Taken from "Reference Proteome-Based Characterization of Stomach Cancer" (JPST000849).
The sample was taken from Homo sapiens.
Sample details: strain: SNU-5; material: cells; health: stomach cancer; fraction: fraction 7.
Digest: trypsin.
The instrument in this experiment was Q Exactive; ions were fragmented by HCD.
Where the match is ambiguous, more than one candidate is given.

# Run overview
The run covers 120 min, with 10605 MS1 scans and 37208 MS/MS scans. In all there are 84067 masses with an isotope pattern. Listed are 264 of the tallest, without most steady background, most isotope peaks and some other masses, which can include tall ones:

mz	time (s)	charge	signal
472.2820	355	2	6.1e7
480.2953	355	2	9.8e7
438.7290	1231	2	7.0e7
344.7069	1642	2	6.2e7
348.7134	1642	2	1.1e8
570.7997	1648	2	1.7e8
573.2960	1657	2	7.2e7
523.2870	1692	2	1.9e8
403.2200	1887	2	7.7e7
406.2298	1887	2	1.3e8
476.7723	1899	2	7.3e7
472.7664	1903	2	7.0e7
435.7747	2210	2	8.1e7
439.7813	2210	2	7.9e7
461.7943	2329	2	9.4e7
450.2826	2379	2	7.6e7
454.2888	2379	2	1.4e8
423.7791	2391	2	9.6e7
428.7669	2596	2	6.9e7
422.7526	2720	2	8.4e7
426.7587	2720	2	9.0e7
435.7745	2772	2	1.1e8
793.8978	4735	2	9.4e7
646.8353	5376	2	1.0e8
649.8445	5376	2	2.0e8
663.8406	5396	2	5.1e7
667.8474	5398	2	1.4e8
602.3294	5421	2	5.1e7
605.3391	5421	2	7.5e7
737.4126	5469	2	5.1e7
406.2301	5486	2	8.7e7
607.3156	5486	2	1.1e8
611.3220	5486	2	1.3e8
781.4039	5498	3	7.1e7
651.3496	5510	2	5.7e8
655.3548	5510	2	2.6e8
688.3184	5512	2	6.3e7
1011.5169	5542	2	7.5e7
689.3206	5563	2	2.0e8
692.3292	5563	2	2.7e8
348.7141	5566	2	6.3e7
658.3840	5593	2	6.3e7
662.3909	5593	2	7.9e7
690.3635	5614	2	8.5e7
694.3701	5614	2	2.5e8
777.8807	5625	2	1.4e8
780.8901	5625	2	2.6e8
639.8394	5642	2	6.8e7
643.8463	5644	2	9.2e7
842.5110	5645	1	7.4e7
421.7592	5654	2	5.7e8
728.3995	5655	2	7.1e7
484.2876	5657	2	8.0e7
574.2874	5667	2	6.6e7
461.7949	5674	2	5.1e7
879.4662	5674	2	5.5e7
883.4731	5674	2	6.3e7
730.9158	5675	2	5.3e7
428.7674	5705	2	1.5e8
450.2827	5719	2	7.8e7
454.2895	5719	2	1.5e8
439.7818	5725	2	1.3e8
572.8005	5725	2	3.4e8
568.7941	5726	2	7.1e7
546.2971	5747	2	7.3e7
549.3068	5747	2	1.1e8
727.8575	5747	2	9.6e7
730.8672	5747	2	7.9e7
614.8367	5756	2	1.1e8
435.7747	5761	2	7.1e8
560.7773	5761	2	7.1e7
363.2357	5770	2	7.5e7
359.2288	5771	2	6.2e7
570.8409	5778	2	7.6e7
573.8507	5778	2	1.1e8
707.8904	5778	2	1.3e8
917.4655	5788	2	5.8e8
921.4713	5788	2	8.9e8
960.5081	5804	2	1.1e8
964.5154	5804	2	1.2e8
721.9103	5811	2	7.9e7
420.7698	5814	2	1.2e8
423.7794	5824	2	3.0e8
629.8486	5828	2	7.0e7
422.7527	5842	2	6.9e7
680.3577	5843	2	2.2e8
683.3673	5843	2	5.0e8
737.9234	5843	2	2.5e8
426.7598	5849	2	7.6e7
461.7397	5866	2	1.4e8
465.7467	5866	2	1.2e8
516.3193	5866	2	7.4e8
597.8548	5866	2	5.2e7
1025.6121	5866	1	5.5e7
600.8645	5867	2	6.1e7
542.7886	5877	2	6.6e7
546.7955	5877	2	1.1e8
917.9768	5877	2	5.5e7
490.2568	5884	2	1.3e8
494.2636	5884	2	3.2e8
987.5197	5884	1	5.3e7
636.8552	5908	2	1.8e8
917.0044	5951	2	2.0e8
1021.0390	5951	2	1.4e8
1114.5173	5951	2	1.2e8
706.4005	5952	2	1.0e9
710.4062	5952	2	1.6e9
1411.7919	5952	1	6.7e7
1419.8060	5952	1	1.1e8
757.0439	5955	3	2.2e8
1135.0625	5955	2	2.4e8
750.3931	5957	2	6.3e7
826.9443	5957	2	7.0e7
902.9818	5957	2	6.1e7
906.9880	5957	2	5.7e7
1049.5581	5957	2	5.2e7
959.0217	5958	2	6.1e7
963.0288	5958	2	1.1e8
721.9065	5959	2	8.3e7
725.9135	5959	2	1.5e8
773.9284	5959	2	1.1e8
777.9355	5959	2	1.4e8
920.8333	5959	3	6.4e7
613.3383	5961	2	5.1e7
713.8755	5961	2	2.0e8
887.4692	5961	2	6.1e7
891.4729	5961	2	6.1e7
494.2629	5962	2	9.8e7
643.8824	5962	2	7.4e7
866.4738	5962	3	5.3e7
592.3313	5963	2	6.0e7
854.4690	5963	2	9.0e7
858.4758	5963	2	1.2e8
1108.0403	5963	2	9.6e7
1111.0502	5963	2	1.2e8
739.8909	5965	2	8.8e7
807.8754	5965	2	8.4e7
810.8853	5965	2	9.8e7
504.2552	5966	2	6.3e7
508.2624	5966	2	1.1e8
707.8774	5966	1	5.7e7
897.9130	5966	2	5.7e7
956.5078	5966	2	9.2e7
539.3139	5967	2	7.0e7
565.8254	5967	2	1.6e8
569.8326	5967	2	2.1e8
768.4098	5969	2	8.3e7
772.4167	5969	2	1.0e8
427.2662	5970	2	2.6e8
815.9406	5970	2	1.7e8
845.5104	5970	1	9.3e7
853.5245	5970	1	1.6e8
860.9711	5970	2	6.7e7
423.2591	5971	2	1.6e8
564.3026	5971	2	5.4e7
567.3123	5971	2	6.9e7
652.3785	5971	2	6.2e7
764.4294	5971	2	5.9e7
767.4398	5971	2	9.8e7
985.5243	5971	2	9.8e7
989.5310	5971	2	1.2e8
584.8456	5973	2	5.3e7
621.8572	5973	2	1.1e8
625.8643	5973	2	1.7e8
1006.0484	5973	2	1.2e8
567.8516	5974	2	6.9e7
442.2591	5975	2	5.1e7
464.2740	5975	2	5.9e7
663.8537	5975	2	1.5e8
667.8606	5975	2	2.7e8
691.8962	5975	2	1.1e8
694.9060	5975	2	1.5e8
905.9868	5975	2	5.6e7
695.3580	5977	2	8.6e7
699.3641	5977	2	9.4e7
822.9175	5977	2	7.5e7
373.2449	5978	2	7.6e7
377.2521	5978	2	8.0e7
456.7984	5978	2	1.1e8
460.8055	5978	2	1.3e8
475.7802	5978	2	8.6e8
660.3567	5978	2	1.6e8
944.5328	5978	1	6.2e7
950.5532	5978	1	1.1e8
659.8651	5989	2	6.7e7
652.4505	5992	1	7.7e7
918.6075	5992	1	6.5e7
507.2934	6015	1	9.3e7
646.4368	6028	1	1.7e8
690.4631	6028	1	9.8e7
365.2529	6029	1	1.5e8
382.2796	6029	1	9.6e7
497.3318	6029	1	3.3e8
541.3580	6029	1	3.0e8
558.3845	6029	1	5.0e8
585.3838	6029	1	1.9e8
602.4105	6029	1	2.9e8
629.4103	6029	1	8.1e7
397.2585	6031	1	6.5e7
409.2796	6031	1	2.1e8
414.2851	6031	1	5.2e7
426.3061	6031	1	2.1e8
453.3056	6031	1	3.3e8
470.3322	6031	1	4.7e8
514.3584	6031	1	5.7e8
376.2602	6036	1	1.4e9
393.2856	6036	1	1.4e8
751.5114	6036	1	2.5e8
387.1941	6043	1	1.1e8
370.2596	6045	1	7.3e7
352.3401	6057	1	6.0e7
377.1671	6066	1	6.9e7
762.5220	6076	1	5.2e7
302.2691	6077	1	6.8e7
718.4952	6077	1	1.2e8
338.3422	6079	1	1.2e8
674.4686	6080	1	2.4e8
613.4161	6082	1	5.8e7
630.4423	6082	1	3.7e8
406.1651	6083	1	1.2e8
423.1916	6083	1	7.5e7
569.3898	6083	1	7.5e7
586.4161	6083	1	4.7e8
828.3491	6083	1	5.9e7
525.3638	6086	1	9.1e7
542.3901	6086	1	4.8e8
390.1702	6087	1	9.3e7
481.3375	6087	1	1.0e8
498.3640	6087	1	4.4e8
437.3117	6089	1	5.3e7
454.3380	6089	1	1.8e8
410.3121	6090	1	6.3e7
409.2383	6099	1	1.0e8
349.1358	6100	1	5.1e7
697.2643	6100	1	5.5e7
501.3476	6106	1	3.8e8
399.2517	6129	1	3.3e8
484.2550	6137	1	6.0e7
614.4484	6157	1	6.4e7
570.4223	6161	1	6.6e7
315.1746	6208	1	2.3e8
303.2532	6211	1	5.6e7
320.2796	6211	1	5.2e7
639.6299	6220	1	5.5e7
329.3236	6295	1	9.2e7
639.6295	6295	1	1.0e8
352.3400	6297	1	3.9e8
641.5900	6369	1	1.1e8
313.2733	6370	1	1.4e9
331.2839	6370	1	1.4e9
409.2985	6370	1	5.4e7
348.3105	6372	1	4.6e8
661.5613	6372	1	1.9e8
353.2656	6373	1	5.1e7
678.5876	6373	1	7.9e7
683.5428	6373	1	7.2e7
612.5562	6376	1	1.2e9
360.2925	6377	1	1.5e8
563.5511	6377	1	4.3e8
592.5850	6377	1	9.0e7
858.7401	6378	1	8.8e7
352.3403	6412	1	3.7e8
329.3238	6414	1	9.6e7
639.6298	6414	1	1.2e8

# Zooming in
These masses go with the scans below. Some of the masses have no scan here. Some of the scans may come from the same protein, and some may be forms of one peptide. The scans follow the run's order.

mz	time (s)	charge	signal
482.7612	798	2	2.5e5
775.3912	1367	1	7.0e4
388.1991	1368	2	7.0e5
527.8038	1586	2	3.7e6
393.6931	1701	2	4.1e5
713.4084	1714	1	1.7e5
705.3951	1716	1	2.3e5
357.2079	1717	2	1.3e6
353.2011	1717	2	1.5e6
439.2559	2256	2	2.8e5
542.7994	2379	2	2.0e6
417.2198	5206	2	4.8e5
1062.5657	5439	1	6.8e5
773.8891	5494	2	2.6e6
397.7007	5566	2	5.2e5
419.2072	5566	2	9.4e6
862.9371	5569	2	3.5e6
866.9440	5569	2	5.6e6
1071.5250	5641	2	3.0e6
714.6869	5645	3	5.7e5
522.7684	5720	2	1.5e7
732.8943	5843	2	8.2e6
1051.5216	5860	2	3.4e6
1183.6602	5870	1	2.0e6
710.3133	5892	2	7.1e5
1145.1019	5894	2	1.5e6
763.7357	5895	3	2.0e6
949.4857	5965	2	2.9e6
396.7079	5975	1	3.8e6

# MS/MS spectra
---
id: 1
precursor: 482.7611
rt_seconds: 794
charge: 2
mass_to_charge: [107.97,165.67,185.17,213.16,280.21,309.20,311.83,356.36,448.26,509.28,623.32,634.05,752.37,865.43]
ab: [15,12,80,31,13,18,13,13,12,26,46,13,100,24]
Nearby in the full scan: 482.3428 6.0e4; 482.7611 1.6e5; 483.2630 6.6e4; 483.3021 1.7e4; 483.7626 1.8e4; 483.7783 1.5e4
Candidate sequences:
- VLENAEGAR(+6.02), probability 99%
Source protein: Stress-70 protein, mitochondrial (HSPA9, P38646)
Fragment assignments:
mz,ion
185.17,a2
213.16,b2
309.20,y3
509.28,y5
623.32,y6
752.37,y7
865.43,y8

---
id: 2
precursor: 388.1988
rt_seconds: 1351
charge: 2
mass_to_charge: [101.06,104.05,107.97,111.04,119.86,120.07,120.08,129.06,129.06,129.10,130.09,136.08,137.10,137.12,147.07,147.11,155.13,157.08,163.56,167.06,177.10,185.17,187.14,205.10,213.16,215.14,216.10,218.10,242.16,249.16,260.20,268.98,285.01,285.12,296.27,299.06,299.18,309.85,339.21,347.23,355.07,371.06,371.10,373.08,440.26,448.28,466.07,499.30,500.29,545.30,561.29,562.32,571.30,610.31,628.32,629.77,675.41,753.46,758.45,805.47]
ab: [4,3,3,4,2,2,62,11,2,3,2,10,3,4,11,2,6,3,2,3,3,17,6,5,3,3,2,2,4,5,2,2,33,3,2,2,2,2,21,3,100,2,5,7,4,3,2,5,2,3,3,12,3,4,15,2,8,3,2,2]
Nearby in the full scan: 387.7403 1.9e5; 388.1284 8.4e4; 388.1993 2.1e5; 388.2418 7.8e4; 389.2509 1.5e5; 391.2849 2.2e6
Candidate sequences:
- FGMTPSK(+8.01), probability 99%
Source protein: Transitional endoplasmic reticulum ATPase (VCP, P55072)
Fragment assignments:
mz,ion
104.05,imm M
120.08,imm F
137.12,y1-H2O
155.13,y1
177.10,a2
205.10,b2
242.16,y2
339.21,y3
440.26,y4
571.30,y5
610.31,y6-H2O
628.32,y6

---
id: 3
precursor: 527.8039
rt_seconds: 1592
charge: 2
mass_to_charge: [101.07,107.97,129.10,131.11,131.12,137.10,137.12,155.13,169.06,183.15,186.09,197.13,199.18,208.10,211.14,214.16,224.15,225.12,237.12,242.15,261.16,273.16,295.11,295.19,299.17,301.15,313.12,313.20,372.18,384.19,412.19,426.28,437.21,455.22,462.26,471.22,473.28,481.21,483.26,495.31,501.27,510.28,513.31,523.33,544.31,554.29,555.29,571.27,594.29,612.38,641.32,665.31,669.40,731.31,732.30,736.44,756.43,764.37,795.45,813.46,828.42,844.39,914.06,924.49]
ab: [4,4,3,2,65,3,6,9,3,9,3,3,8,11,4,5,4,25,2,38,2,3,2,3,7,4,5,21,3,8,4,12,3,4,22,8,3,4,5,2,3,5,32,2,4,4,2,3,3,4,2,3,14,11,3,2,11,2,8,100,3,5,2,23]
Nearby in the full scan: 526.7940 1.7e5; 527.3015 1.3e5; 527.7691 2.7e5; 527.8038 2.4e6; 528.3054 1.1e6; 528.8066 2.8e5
Candidate sequences:
- LQGSGVSLASK(+8.01), probability 99%
Source protein: Neuroblast differentiation-associated protein AHNAK (AHNAK, Q09666)
Fragment assignments:
mz,ion
101.07,imm Q
137.12,y1-H2O
155.13,y1
186.09,int QG
214.16,a2
224.15,y2-H2O
225.12,b2-NH3
242.15,b2
295.19,y3-H2O
299.17,b3
301.15,int GSGV
313.20,y3
426.28,y4
462.26,y10-H2O++
495.31,y5-H2O
513.31,y5
612.38,y6
669.40,y7
756.43,y8
924.49,y10-NH3

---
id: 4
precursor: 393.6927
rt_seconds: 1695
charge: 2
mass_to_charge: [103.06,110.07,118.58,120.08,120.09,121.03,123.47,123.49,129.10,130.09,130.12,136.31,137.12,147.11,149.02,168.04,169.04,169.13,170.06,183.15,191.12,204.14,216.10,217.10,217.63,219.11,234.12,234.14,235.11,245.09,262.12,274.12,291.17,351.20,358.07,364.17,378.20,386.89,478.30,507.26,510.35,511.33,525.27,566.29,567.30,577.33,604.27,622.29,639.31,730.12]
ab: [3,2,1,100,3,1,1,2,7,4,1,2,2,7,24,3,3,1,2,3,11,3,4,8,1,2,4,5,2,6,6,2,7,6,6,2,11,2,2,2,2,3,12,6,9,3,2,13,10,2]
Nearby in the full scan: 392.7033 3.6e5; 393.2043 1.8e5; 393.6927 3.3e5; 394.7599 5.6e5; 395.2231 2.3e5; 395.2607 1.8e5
Candidate sequences:
- FNFSGSK, probability 99%
Source protein: Neuroblast differentiation-associated protein AHNAK (AHNAK, Q09666)
Fragment assignments:
mz,ion
120.08,imm F
129.10,y1-H2O
130.09,y1-NH3
147.11,y1
217.10,int FS-H2O
234.12,a2
234.14,y2
235.11,int FS
245.09,b2-NH3
262.12,b2
291.17,y3
378.20,y4
507.26,y5-H2O
525.27,y5
622.29,y6-NH3
639.31,y6

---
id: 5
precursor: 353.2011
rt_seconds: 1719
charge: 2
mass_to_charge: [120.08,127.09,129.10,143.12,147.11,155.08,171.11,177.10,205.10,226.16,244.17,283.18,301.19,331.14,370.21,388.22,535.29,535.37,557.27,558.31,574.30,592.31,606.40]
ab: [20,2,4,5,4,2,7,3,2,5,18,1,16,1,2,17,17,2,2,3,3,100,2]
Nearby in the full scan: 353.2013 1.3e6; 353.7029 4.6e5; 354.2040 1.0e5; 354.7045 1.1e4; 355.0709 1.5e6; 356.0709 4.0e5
Candidate sequences:
- IGFSGPK, probability 99%
Source protein: Neuroblast differentiation-associated protein AHNAK (AHNAK, Q09666)
Fragment assignments:
mz,ion
120.08,imm F
127.09,int GP-CO
129.10,y1-H2O
143.12,a2
147.11,y1
155.08,int GP
171.11,b2
177.10,int GF-CO
205.10,int GF
226.16,y2-H2O
244.17,y2
283.18,y3-H2O
301.19,y3
370.21,y4-H2O
388.22,y4
535.29,y5
574.30,y6-H2O
592.31,y6

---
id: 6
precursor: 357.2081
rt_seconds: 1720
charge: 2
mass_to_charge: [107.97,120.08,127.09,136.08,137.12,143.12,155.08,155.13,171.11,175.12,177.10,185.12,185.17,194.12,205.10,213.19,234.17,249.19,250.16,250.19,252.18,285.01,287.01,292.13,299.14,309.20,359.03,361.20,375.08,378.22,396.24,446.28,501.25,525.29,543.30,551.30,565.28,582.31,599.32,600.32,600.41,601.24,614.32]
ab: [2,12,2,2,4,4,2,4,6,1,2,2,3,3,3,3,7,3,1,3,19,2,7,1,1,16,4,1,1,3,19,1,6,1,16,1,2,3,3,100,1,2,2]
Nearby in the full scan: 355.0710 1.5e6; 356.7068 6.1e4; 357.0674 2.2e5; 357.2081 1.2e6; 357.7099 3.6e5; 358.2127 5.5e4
Relative to scan 5, the neutral mass is about 8.01 Da heavier. Shared peaks include scan 5's b2. Moved by the same mass: that scan's y1 to 155.13, y2 to 252.18, y3 to 309.20, y4 to 396.24, y5 to 543.30.
Candidate sequences:
- IGFSGPK(+8.01), probability 99%
Source protein: Neuroblast differentiation-associated protein AHNAK (AHNAK, Q09666)
Fragment assignments:
mz,ion
120.08,imm F
127.09,int GP-CO
137.12,y1-H2O
143.12,a2
155.08,int GP
155.13,y1
171.11,b2
177.10,int GF-CO
205.10,int GF
234.17,y2-H2O
252.18,y2
292.13,int GFS
309.20,y3
378.22,y4-H2O
396.24,y4
525.29,y5-H2O
543.30,y5
582.31,y6-H2O
600.32,y6

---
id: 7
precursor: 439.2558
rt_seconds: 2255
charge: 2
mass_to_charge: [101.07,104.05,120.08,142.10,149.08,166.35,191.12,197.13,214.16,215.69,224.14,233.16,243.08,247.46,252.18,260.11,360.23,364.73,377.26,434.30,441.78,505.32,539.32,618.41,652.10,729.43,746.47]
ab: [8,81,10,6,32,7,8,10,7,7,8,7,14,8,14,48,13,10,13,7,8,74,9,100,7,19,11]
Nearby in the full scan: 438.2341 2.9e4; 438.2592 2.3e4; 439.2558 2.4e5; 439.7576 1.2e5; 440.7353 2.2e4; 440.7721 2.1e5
Candidate sequences:
- MQIGAPVR(+6.02), probability 99%
Source protein: Polypeptide N-acetylgalactosaminyltransferase 3 (GALNT3, Q14435)
Fragment assignments:
mz,ion
101.07,imm Q
104.05,imm M
197.13,int PV
243.08,b2-NH3
260.11,b2
360.23,y3-NH3
377.26,y3
505.32,y5
618.41,y6
729.43,y7-NH3
746.47,y7

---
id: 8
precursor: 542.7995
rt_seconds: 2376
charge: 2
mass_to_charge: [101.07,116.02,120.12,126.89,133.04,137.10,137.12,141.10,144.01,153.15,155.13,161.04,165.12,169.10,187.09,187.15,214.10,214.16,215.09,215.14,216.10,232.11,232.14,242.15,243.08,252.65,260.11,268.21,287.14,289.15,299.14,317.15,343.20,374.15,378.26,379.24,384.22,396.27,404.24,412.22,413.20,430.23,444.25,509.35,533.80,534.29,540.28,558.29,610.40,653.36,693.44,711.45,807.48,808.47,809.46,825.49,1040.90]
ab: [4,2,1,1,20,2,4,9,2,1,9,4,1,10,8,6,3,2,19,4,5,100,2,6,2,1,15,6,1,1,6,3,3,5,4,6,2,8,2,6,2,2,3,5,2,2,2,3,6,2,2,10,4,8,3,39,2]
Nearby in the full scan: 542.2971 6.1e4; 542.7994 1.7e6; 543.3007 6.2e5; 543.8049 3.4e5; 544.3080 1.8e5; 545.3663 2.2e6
Candidate sequences:
- C(+57.02)VNTTLQIK(+8.01), probability 99%
Source protein: Adenylyl cyclase-associated protein 1 (CAP1, Q01518)
Fragment assignments:
mz,ion
101.07,imm Q
133.04,a1
137.12,y1-H2O
155.13,y1
187.15,int TL-CO
214.16,int LQ-CO
215.14,int TL
216.10,int NT
232.11,a2
242.15,int LQ
260.11,b2
268.21,y2
299.14,int NTT-H2O
317.15,int NTT
343.20,int TLQ
374.15,b3
378.26,y3-H2O
379.24,y3-NH3
396.27,y3
404.24,y7-H2O++
430.23,int NTTL
509.35,y4
533.80,precursor-H2O++
534.29,precursor-NH3++
610.40,y5
693.44,y6-H2O
711.45,y6
807.48,y7-H2O
808.47,y7-NH3
825.49,y7

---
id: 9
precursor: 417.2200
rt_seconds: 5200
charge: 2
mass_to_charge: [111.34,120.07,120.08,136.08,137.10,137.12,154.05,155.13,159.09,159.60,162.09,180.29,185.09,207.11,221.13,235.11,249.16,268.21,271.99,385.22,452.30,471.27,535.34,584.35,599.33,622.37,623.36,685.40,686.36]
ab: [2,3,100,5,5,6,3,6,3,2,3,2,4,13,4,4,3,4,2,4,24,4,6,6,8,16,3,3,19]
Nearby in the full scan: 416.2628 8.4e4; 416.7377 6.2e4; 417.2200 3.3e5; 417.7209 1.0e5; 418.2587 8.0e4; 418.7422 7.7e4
Candidate sequences:
- FSM(+15.99)PSLK(+8.01), probability 99%
Source protein: Neuroblast differentiation-associated protein AHNAK (AHNAK, Q09666)
Fragment assignments:
mz,ion
120.08,imm F
137.12,y1-H2O
155.13,y1
185.09,int PS
207.11,a2
235.11,b2
268.21,y2
385.22,precursor-CH4SO++
452.30,y4
535.34,y5-CH4SO
599.33,y5
622.37,y6-CH4SO
686.36,y6

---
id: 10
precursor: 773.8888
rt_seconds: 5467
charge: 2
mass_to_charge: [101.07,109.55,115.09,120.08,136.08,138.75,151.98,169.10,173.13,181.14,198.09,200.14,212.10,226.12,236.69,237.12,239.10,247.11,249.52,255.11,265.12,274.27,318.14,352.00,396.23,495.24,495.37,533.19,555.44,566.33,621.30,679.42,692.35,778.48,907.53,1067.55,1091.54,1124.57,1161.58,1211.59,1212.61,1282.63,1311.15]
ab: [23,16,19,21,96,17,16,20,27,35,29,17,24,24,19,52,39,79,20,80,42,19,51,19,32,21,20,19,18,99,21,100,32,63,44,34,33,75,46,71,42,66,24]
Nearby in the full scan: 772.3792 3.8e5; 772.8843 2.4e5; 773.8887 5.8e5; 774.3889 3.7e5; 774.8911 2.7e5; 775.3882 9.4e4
Candidate sequences:
- YTASGC(+57.02)EVIAVNTR(+6.02), probability 99%
Source protein: Lysine-specific histone demethylase 1A (KDM1A, O60341)
Fragment assignments:
mz,ion
136.08,imm Y
181.14,y1
237.12,a2
247.11,b2-H2O
265.12,b2
318.14,b3-H2O
396.23,y3
566.33,y5
679.42,y6
692.35,y13++
778.48,y7
907.53,y8
1067.55,y9
1124.57,y10
1211.59,y11
1282.63,y12

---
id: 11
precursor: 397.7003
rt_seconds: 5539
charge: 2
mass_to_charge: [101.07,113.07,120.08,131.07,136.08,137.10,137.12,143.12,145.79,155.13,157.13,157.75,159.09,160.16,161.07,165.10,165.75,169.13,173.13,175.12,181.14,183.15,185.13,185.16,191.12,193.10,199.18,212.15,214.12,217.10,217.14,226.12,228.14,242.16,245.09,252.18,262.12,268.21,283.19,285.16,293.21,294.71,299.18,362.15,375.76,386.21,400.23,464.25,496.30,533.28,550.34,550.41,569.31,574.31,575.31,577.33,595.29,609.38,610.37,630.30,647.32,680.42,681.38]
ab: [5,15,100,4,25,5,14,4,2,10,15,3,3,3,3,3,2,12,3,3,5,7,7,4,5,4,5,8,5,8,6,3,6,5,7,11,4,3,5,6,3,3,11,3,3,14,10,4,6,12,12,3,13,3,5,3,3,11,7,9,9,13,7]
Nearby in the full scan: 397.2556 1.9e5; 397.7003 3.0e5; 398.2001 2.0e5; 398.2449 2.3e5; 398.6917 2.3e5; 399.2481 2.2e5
Against scan 4, the neutral mass is about 8.02 Da heavier. Shared peaks include scan 4's b2. Moved by the same mass: that scan's y1 to 155.13, y2 to 242.16, y3 to 299.18, y4 to 386.21, y5 to 533.28.
Candidate sequences:
- FNFSGSK(+8.01), probability 99%
Source protein: Neuroblast differentiation-associated protein AHNAK (AHNAK, Q09666)
Fragment assignments:
mz,ion
120.08,imm F
137.12,y1-H2O
155.13,y1
242.16,y2
245.09,b2-NH3
262.12,b2
299.18,y3
386.21,y4
533.28,y5
630.30,y6-NH3
647.32,y6

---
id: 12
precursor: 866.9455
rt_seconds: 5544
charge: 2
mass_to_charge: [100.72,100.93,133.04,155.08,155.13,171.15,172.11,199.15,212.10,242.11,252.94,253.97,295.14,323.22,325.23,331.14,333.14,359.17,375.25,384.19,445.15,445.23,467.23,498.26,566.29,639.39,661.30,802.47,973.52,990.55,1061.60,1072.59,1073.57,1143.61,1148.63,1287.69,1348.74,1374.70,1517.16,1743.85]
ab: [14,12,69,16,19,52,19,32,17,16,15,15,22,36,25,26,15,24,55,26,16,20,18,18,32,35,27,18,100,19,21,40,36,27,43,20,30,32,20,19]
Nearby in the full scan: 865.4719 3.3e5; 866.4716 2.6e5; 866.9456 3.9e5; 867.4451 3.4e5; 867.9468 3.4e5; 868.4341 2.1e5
Candidate sequences:
- VVC(+57.02)SSGAVGNYSGGLAVK(+8.01), probability 99%
Source protein: Methylated-DNA--protein-cysteine methyltransferase (MGMT, P16455)
Fragment assignments:
mz,ion
133.04,imm C(cam)
155.13,y1
171.15,a2
199.15,b2
325.23,y3
359.17,b3
639.39,y7
661.30,b7
802.47,y8
973.52,y10
1072.59,y11
1143.61,y12
1287.69,y14
1374.70,y15

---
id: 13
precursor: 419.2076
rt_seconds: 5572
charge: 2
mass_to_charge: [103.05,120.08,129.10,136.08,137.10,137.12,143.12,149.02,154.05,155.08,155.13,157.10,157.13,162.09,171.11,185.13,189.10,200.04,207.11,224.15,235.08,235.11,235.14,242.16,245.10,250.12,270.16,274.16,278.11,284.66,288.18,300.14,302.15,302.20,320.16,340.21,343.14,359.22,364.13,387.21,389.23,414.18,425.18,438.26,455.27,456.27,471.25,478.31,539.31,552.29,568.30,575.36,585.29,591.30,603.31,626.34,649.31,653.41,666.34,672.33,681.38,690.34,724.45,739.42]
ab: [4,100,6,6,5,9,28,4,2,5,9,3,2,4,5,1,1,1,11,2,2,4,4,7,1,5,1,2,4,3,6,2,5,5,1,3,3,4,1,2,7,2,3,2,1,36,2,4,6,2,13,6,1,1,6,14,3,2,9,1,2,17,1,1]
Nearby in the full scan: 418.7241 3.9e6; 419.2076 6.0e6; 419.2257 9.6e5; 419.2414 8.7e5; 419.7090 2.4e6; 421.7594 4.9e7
Candidate sequences:
- FSM(+15.99)PGFK(+8.01), probability 99%
Source protein: Neuroblast differentiation-associated protein AHNAK (AHNAK, Q09666)
Fragment assignments:
mz,ion
120.08,imm F
137.12,y1-H2O
155.08,int PG
155.13,y1
207.11,a2
235.08,int SM(+15.99)
235.11,b2
245.10,int M(+15.99)P
302.15,int PGF
302.20,y2
359.22,y3
364.13,b3-H2O
387.21,precursor-CH4SO++
438.26,y4-H2O
456.27,y4
539.31,y5-CH4SO
603.31,y5
626.34,y6-CH4SO
672.33,y6-H2O
690.34,y6

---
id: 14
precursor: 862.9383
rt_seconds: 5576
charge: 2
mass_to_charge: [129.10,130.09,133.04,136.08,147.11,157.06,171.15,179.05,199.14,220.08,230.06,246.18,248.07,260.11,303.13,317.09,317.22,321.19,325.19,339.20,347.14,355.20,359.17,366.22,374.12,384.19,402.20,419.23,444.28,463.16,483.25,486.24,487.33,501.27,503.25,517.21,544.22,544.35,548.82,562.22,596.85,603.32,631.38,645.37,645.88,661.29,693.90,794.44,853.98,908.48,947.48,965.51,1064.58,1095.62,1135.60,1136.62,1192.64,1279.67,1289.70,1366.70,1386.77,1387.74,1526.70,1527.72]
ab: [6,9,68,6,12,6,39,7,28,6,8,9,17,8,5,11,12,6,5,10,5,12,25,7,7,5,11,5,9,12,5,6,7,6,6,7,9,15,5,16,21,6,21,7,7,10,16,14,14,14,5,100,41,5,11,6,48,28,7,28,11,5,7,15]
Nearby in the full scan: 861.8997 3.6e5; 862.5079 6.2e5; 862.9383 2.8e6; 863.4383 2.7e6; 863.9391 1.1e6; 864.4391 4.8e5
Relative to scan 12, this peptide measures about 8.01 Da lighter. Shared peaks include scan 12's b2, b3 and b7. Moved by the same mass: scan 12's y1 to 147.11, y3 to 317.22, y7 to 631.38, y8 to 794.44, y10 to 965.51.
Candidate sequences:
- VVC(+57.02)SSGAVGNYSGGLAVK, probability 99%
Source protein: Methylated-DNA--protein-cysteine methyltransferase (MGMT, P16455)
Fragment assignments:
mz,ion
129.10,y1-H2O
130.09,y1-NH3
133.04,imm C(cam)
136.08,imm Y
147.11,y1
171.15,a2
199.14,b2
220.08,int C(+57.02)S-CO
230.06,int C(+57.02)S-H2O
246.18,y2
248.07,int C(+57.02)S
260.11,int VC(+57.02)
317.22,y3
359.17,b3
483.25,y10++
487.33,y5
544.35,y6
631.38,y7
661.29,b7
794.44,y8
908.48,y9
965.51,y10
1064.58,y11
1135.60,y12
1192.64,y13
1279.67,y14
1366.70,y15
1526.70,y16

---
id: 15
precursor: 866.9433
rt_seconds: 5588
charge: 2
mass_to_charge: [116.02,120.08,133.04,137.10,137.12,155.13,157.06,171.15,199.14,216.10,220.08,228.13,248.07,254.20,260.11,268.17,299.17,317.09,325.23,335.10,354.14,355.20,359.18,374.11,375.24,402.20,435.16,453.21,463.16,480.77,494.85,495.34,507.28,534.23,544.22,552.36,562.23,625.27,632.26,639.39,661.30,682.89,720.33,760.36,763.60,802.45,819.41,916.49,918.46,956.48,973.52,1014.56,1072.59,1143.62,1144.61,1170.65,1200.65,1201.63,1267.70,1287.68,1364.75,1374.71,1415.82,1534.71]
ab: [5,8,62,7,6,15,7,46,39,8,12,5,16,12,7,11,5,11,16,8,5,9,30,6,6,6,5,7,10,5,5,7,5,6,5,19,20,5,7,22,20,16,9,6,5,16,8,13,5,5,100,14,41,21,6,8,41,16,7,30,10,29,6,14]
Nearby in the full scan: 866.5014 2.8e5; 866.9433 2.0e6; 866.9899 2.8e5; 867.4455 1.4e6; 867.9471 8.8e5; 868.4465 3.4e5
The same precursor as scan 12. Shared peaks include that scan's y3, y7, y8, y10, y11, y12, y14 and y15.
Candidate sequences:
- VVC(+57.02)SSGAVGNYSGGLAVK(+8.01), probability 99%
Source protein: Methylated-DNA--protein-cysteine methyltransferase (MGMT, P16455)
Fragment assignments:
mz,ion
133.04,imm C(cam)
137.12,y1-H2O
155.13,y1
171.15,a2
199.14,b2
216.10,int SGA
220.08,int C(+57.02)S-CO
228.13,int GAV
248.07,int C(+57.02)S
254.20,y2
260.11,int VC(+57.02)
299.17,int GGLA
317.09,int C(+57.02)SS-H2O
325.23,y3
335.10,int C(+57.02)SS
359.18,b3
495.34,y5
552.36,y6
639.39,y7
661.30,b7
760.36,b8
802.45,y8
916.49,y9
956.48,y10-NH3
973.52,y10
1072.59,y11
1143.62,y12
1200.65,y13
1287.68,y14
1374.71,y15

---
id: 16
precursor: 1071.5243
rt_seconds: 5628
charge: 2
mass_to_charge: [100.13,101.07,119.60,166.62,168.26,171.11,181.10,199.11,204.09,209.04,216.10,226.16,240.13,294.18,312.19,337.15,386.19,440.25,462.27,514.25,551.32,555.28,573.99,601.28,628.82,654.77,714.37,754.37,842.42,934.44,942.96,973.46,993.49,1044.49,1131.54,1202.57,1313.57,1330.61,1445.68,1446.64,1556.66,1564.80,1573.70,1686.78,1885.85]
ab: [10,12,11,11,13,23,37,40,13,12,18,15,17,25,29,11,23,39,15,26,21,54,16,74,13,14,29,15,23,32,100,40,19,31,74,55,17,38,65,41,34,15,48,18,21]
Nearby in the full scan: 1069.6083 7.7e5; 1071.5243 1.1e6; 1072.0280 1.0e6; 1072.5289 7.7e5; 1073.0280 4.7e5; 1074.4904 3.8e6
Candidate sequences:
- ASVPTIQDQASAMQLSQC(+57.02)AK(+8.01), probability 99%
Source protein: Talin-1 (TLN1, Q9Y490)
Fragment assignments:
mz,ion
101.07,imm Q
171.11,int PT-CO
181.10,int PT-H2O
199.11,int PT
216.10,int SQ
226.16,y2
240.13,b3-H2O
294.18,int PTI-H2O
312.19,int PTI
386.19,y3
440.25,int PTIQ
514.25,y4
551.32,b6-H2O
555.28,int PTIQD
601.28,y5
714.37,y6
842.42,y7
934.44,y17-NH3++
942.96,y17++
973.46,y8
993.49,b10-H2O
1044.49,y9
1131.54,y10
1202.57,y11
1445.68,y13
1556.66,y14-NH3
1573.70,y14
1686.78,y15

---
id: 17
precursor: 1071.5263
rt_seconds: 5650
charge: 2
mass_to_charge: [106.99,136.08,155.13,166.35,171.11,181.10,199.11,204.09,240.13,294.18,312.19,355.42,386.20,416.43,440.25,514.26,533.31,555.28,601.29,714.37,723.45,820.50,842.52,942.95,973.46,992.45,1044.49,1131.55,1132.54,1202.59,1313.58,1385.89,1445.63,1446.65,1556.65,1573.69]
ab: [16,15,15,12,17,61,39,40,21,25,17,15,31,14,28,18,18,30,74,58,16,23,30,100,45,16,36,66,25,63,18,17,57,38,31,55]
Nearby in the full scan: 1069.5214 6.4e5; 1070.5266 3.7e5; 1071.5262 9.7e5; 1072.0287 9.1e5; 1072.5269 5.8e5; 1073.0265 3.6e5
The same precursor as scan 16 and at about the same time. Recurring here: scan 16's y4, y5, y6, y8, y9, y10, y11 and y17++.
Candidate sequences:
- ASVPTIQDQASAMQLSQC(+57.02)AK(+8.01), probability 99%
Source protein: Talin-1 (TLN1, Q9Y490)
Fragment assignments:
mz,ion
155.13,y1
171.11,int PT-CO
181.10,int PT-H2O
199.11,int PT
240.13,b3-H2O
294.18,int PTI-H2O
312.19,int PTI
386.20,y3
440.25,int PTIQ
514.26,y4
555.28,int PTIQD
601.29,y5
714.37,y6
942.95,y17++
973.46,y8
1044.49,y9
1131.55,y10
1202.59,y11
1313.58,y12-NH3

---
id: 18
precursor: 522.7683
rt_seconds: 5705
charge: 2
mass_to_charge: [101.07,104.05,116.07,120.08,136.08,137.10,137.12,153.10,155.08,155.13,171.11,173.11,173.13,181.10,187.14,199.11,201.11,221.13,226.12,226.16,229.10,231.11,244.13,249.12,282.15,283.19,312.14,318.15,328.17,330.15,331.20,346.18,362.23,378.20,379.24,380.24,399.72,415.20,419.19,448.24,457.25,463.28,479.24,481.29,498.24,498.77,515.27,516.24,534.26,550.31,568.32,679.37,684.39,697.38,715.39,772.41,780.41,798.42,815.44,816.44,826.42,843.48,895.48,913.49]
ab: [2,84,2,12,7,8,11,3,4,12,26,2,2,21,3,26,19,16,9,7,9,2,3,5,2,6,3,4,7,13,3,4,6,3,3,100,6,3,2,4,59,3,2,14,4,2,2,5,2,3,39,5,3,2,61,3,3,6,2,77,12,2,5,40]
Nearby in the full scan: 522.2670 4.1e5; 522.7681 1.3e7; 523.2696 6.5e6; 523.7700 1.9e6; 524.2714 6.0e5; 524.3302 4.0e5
Candidate sequences:
- MPTFSTPGAK(+8.01), probability 99%
Source protein: Neuroblast differentiation-associated protein AHNAK (AHNAK, Q09666)
Fragment assignments:
mz,ion
104.05,imm M
120.08,imm F
137.12,y1-H2O
155.08,int PG
155.13,y1
171.11,int PT-CO
181.10,int PT-H2O
199.11,int PT
201.11,a2
221.13,int TF-CO
226.12,int PGA
226.16,y2
229.10,b2
231.11,int TF-H2O
249.12,int TF
283.19,y3
312.14,b3-H2O
328.17,int PTF-H2O
330.15,b3
346.18,int PTF
362.23,y4-H2O
380.24,y4
399.72,y8-H2O++
448.24,y9-H2O++
457.25,y9++
463.28,y5-H2O
481.29,y5
534.26,int PTFST
550.31,y6-H2O
568.32,y6
697.38,y7-H2O
715.39,y7
798.42,y8-H2O
816.44,y8
895.48,y9-H2O
913.49,y9

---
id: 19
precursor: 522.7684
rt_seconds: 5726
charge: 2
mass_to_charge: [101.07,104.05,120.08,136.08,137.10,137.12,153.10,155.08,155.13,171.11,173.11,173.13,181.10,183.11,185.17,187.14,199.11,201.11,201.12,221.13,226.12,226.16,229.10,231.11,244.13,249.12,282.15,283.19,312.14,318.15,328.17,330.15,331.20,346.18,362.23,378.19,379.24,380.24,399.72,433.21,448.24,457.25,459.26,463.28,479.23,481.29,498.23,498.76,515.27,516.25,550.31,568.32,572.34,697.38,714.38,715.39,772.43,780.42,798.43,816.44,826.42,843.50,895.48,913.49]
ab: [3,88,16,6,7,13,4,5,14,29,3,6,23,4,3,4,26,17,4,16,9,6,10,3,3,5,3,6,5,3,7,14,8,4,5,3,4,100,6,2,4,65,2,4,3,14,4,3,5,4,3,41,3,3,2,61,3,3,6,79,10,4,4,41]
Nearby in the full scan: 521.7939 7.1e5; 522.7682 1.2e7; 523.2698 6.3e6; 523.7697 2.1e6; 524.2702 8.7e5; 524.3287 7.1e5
The same precursor as scan 18 and at about the same time. Shared peaks include scan 18's y3, y4, y5, y6, y7, y8, y9 and y9++.
Candidate sequences:
- MPTFSTPGAK(+8.01), probability 99%
Source protein: Neuroblast differentiation-associated protein AHNAK (AHNAK, Q09666)
Fragment assignments:
mz,ion
104.05,imm M
120.08,imm F
137.12,y1-H2O
155.08,int PG
155.13,y1
171.11,int PT-CO
181.10,int PT-H2O
199.11,int PT
201.11,a2
221.13,int TF-CO
226.12,int PGA
226.16,y2
229.10,b2
231.11,int TF-H2O
249.12,int TF
283.19,y3
312.14,b3-H2O
328.17,int PTF-H2O
330.15,b3
346.18,int PTF
362.23,y4-H2O
380.24,y4
399.72,y8-H2O++
433.21,int PTFS
448.24,y9-H2O++
457.25,y9++
463.28,y5-H2O
481.29,y5
550.31,y6-H2O
568.32,y6
697.38,y7-H2O
715.39,y7
798.43,y8-H2O
816.44,y8
895.48,y9-H2O
913.49,y9

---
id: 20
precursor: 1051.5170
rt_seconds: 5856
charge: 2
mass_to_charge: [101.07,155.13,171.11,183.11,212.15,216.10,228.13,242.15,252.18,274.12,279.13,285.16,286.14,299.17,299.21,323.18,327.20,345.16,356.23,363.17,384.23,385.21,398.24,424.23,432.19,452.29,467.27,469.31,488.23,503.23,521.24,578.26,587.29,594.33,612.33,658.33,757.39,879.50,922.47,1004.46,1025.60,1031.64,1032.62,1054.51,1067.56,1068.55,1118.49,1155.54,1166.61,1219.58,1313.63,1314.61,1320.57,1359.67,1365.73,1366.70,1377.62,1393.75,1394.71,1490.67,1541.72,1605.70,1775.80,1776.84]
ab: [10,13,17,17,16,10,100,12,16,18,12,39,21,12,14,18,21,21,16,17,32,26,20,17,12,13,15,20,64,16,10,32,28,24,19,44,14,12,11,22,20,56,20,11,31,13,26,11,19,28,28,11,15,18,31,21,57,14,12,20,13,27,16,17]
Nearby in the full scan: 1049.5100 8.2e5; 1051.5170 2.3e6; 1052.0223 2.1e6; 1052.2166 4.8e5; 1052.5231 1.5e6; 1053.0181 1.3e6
Candidate sequences:
- GAVVGIDLGTTNSC(+57.02)VAVM(+15.99)EGK(+8.01), probability 90%
Source protein: Stress-70 protein, mitochondrial (HSPA9, P38646)
Fragment assignments:
mz,ion
101.07,a2
155.13,y1
212.15,y2
228.13,b3
286.14,int GID
299.21,a4
323.18,y3-H2O
327.20,b4
356.23,a5
384.23,b5
385.21,int VGID
424.23,y4-CH4SO
488.23,y4
587.29,y5
594.33,b7-H2O
612.33,b7
658.33,y6
757.39,y7
1004.46,y9
1054.51,y10-CH4SO
1118.49,y10
1219.58,y11
1313.63,y13-CH4SO
1320.57,y12
1377.62,y13

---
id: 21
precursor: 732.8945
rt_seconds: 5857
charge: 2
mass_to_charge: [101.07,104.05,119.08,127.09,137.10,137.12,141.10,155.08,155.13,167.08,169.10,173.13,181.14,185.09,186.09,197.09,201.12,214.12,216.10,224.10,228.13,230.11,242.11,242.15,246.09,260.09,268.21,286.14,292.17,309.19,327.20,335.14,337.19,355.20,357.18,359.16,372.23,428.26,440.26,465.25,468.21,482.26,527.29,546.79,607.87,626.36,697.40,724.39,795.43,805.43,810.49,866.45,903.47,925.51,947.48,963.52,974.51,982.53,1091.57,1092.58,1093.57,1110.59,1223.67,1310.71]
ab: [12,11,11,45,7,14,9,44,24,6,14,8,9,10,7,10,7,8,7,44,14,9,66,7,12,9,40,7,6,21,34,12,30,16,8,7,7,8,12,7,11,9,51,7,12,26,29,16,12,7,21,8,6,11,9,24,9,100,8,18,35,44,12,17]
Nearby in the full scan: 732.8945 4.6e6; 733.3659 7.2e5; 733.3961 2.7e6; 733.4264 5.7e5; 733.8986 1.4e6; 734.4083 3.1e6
Candidate sequences:
- GPSLQGDLAVSGDIK(+8.01), probability 99%
Source protein: Neuroblast differentiation-associated protein AHNAK (AHNAK, Q09666)
Fragment assignments:
mz,ion
101.07,imm Q
127.09,a2
137.12,y1-H2O
155.08,b2
155.13,y1
167.08,int PS-H2O
173.13,int SL-CO
185.09,int PS
186.09,int QG
201.12,int SL
214.12,a3
224.10,b3-H2O
242.11,b3
242.15,int LQ
260.09,int SGD
268.21,y2
286.14,int GDL
327.20,a4
337.19,b4-H2O
355.20,b4
357.18,int GDLA
359.16,int VSGD
440.26,y4
465.25,b5-H2O
527.29,y5
546.79,y11-H2O++
626.36,y6
697.40,y7
724.39,precursor-NH3++
810.49,y8
925.51,y9
982.53,y10
1092.58,y11-H2O
1093.57,y11-NH3
1110.59,y11
1223.67,y12
1310.71,y13

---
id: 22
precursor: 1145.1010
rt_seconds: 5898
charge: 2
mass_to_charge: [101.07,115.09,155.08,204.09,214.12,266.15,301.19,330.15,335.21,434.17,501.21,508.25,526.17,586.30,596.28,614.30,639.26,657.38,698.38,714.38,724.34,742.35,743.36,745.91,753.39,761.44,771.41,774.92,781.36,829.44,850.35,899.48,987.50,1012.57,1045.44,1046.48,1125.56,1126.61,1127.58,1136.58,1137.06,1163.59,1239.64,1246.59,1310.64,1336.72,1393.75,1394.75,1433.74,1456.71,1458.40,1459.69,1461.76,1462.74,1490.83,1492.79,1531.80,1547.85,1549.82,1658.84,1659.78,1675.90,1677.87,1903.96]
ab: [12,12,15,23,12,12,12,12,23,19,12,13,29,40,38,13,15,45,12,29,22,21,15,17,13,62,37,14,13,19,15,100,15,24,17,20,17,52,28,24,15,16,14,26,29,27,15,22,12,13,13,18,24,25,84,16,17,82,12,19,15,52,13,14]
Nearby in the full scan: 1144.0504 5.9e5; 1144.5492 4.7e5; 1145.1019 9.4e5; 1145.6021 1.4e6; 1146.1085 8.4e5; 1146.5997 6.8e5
Candidate sequences:
- GPMTGGIQGPGPINIGAGGPPQGPR(+6.02), probability 99%
Source protein: Cleavage stimulation factor subunit 2 tau variant (CSTF2T, Q9H0L4)
Fragment assignments:
mz,ion
101.07,imm Q
155.08,b2
330.15,int PMT
335.21,y3
501.21,b6
586.30,a7
596.28,b7-H2O
614.30,b7
657.38,y6
724.34,b8-H2O
742.35,b8
745.91,y16++
771.41,y8
781.36,b9-H2O
899.48,y10
1012.57,y11
1126.61,y12
1136.58,precursor-NH3++
1163.59,b13
1336.72,y14
1393.75,y15
1394.75,y15 13C
1490.83,y16
1547.85,y17
1675.90,y18

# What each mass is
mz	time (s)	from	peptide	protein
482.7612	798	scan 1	VLENAEGAR(+6.02)	HSPA9
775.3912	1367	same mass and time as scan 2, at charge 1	FGMTPSK(+8.01)	VCP
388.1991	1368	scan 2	FGMTPSK(+8.01)	VCP
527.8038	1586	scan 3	LQGSGVSLASK(+8.01)	AHNAK
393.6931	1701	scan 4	FNFSGSK	AHNAK
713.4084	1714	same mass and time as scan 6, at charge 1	IGFSGPK(+8.01)	AHNAK
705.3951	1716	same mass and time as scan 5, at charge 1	IGFSGPK	AHNAK
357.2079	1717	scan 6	IGFSGPK(+8.01)	AHNAK
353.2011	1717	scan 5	IGFSGPK	AHNAK
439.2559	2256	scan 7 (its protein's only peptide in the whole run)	MQIGAPVR(+6.02)	GALNT3 (rests on one peptide)
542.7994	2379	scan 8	C(+57.02)VNTTLQIK(+8.01)	CAP1
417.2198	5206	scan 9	FSM(+15.99)PSLK(+8.01)	AHNAK
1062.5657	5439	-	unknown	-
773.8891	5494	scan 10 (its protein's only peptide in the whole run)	YTASGC(+57.02)EVIAVNTR(+6.02)	KDM1A (rests on one peptide)
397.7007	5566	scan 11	FNFSGSK(+8.01)	AHNAK
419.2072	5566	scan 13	FSM(+15.99)PGFK(+8.01)	AHNAK
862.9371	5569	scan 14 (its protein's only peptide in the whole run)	VVC(+57.02)SSGAVGNYSGGLAVK	MGMT (rests on one peptide)
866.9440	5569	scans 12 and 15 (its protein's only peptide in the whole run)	VVC(+57.02)SSGAVGNYSGGLAVK(+8.01)	MGMT (rests on one peptide)
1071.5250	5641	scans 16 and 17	ASVPTIQDQASAMQLSQC(+57.02)AK(+8.01)	TLN1
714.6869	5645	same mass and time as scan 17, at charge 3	ASVPTIQDQASAMQLSQC(+57.02)AK(+8.01)	TLN1
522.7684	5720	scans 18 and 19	MPTFSTPGAK(+8.01)	AHNAK
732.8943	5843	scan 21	GPSLQGDLAVSGDIK(+8.01)	AHNAK
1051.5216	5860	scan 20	GAVVGIDLGTTNSC(+57.02)VAVM(+15.99)EGK(+8.01)	HSPA9
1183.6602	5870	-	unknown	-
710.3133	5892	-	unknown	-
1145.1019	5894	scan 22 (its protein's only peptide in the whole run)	GPMTGGIQGPGPINIGAGGPPQGPR(+6.02)	CSTF2T (rests on one peptide)
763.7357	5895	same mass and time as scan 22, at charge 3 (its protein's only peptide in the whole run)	GPMTGGIQGPGPINIGAGGPPQGPR(+6.02)	CSTF2T (rests on one peptide)
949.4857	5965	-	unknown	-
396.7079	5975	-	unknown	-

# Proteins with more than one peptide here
- Scans 1 and 20: 2 peptides of Stress-70 protein, mitochondrial (HSPA9, P38646). These scans cover residues 53-73 and 77-85 of its 679 residues.
- Scans 3, 4, 5, 6, 9, 11, 13, 18, 19 and 21: 7 peptides of Neuroblast differentiation-associated protein AHNAK (AHNAK, Q09666). These scans cover residues 633-642, 885-891, 1006-1012, 3357-3363, 4930-4936, 5367-5381 and 5848-5858 of its 5890 residues.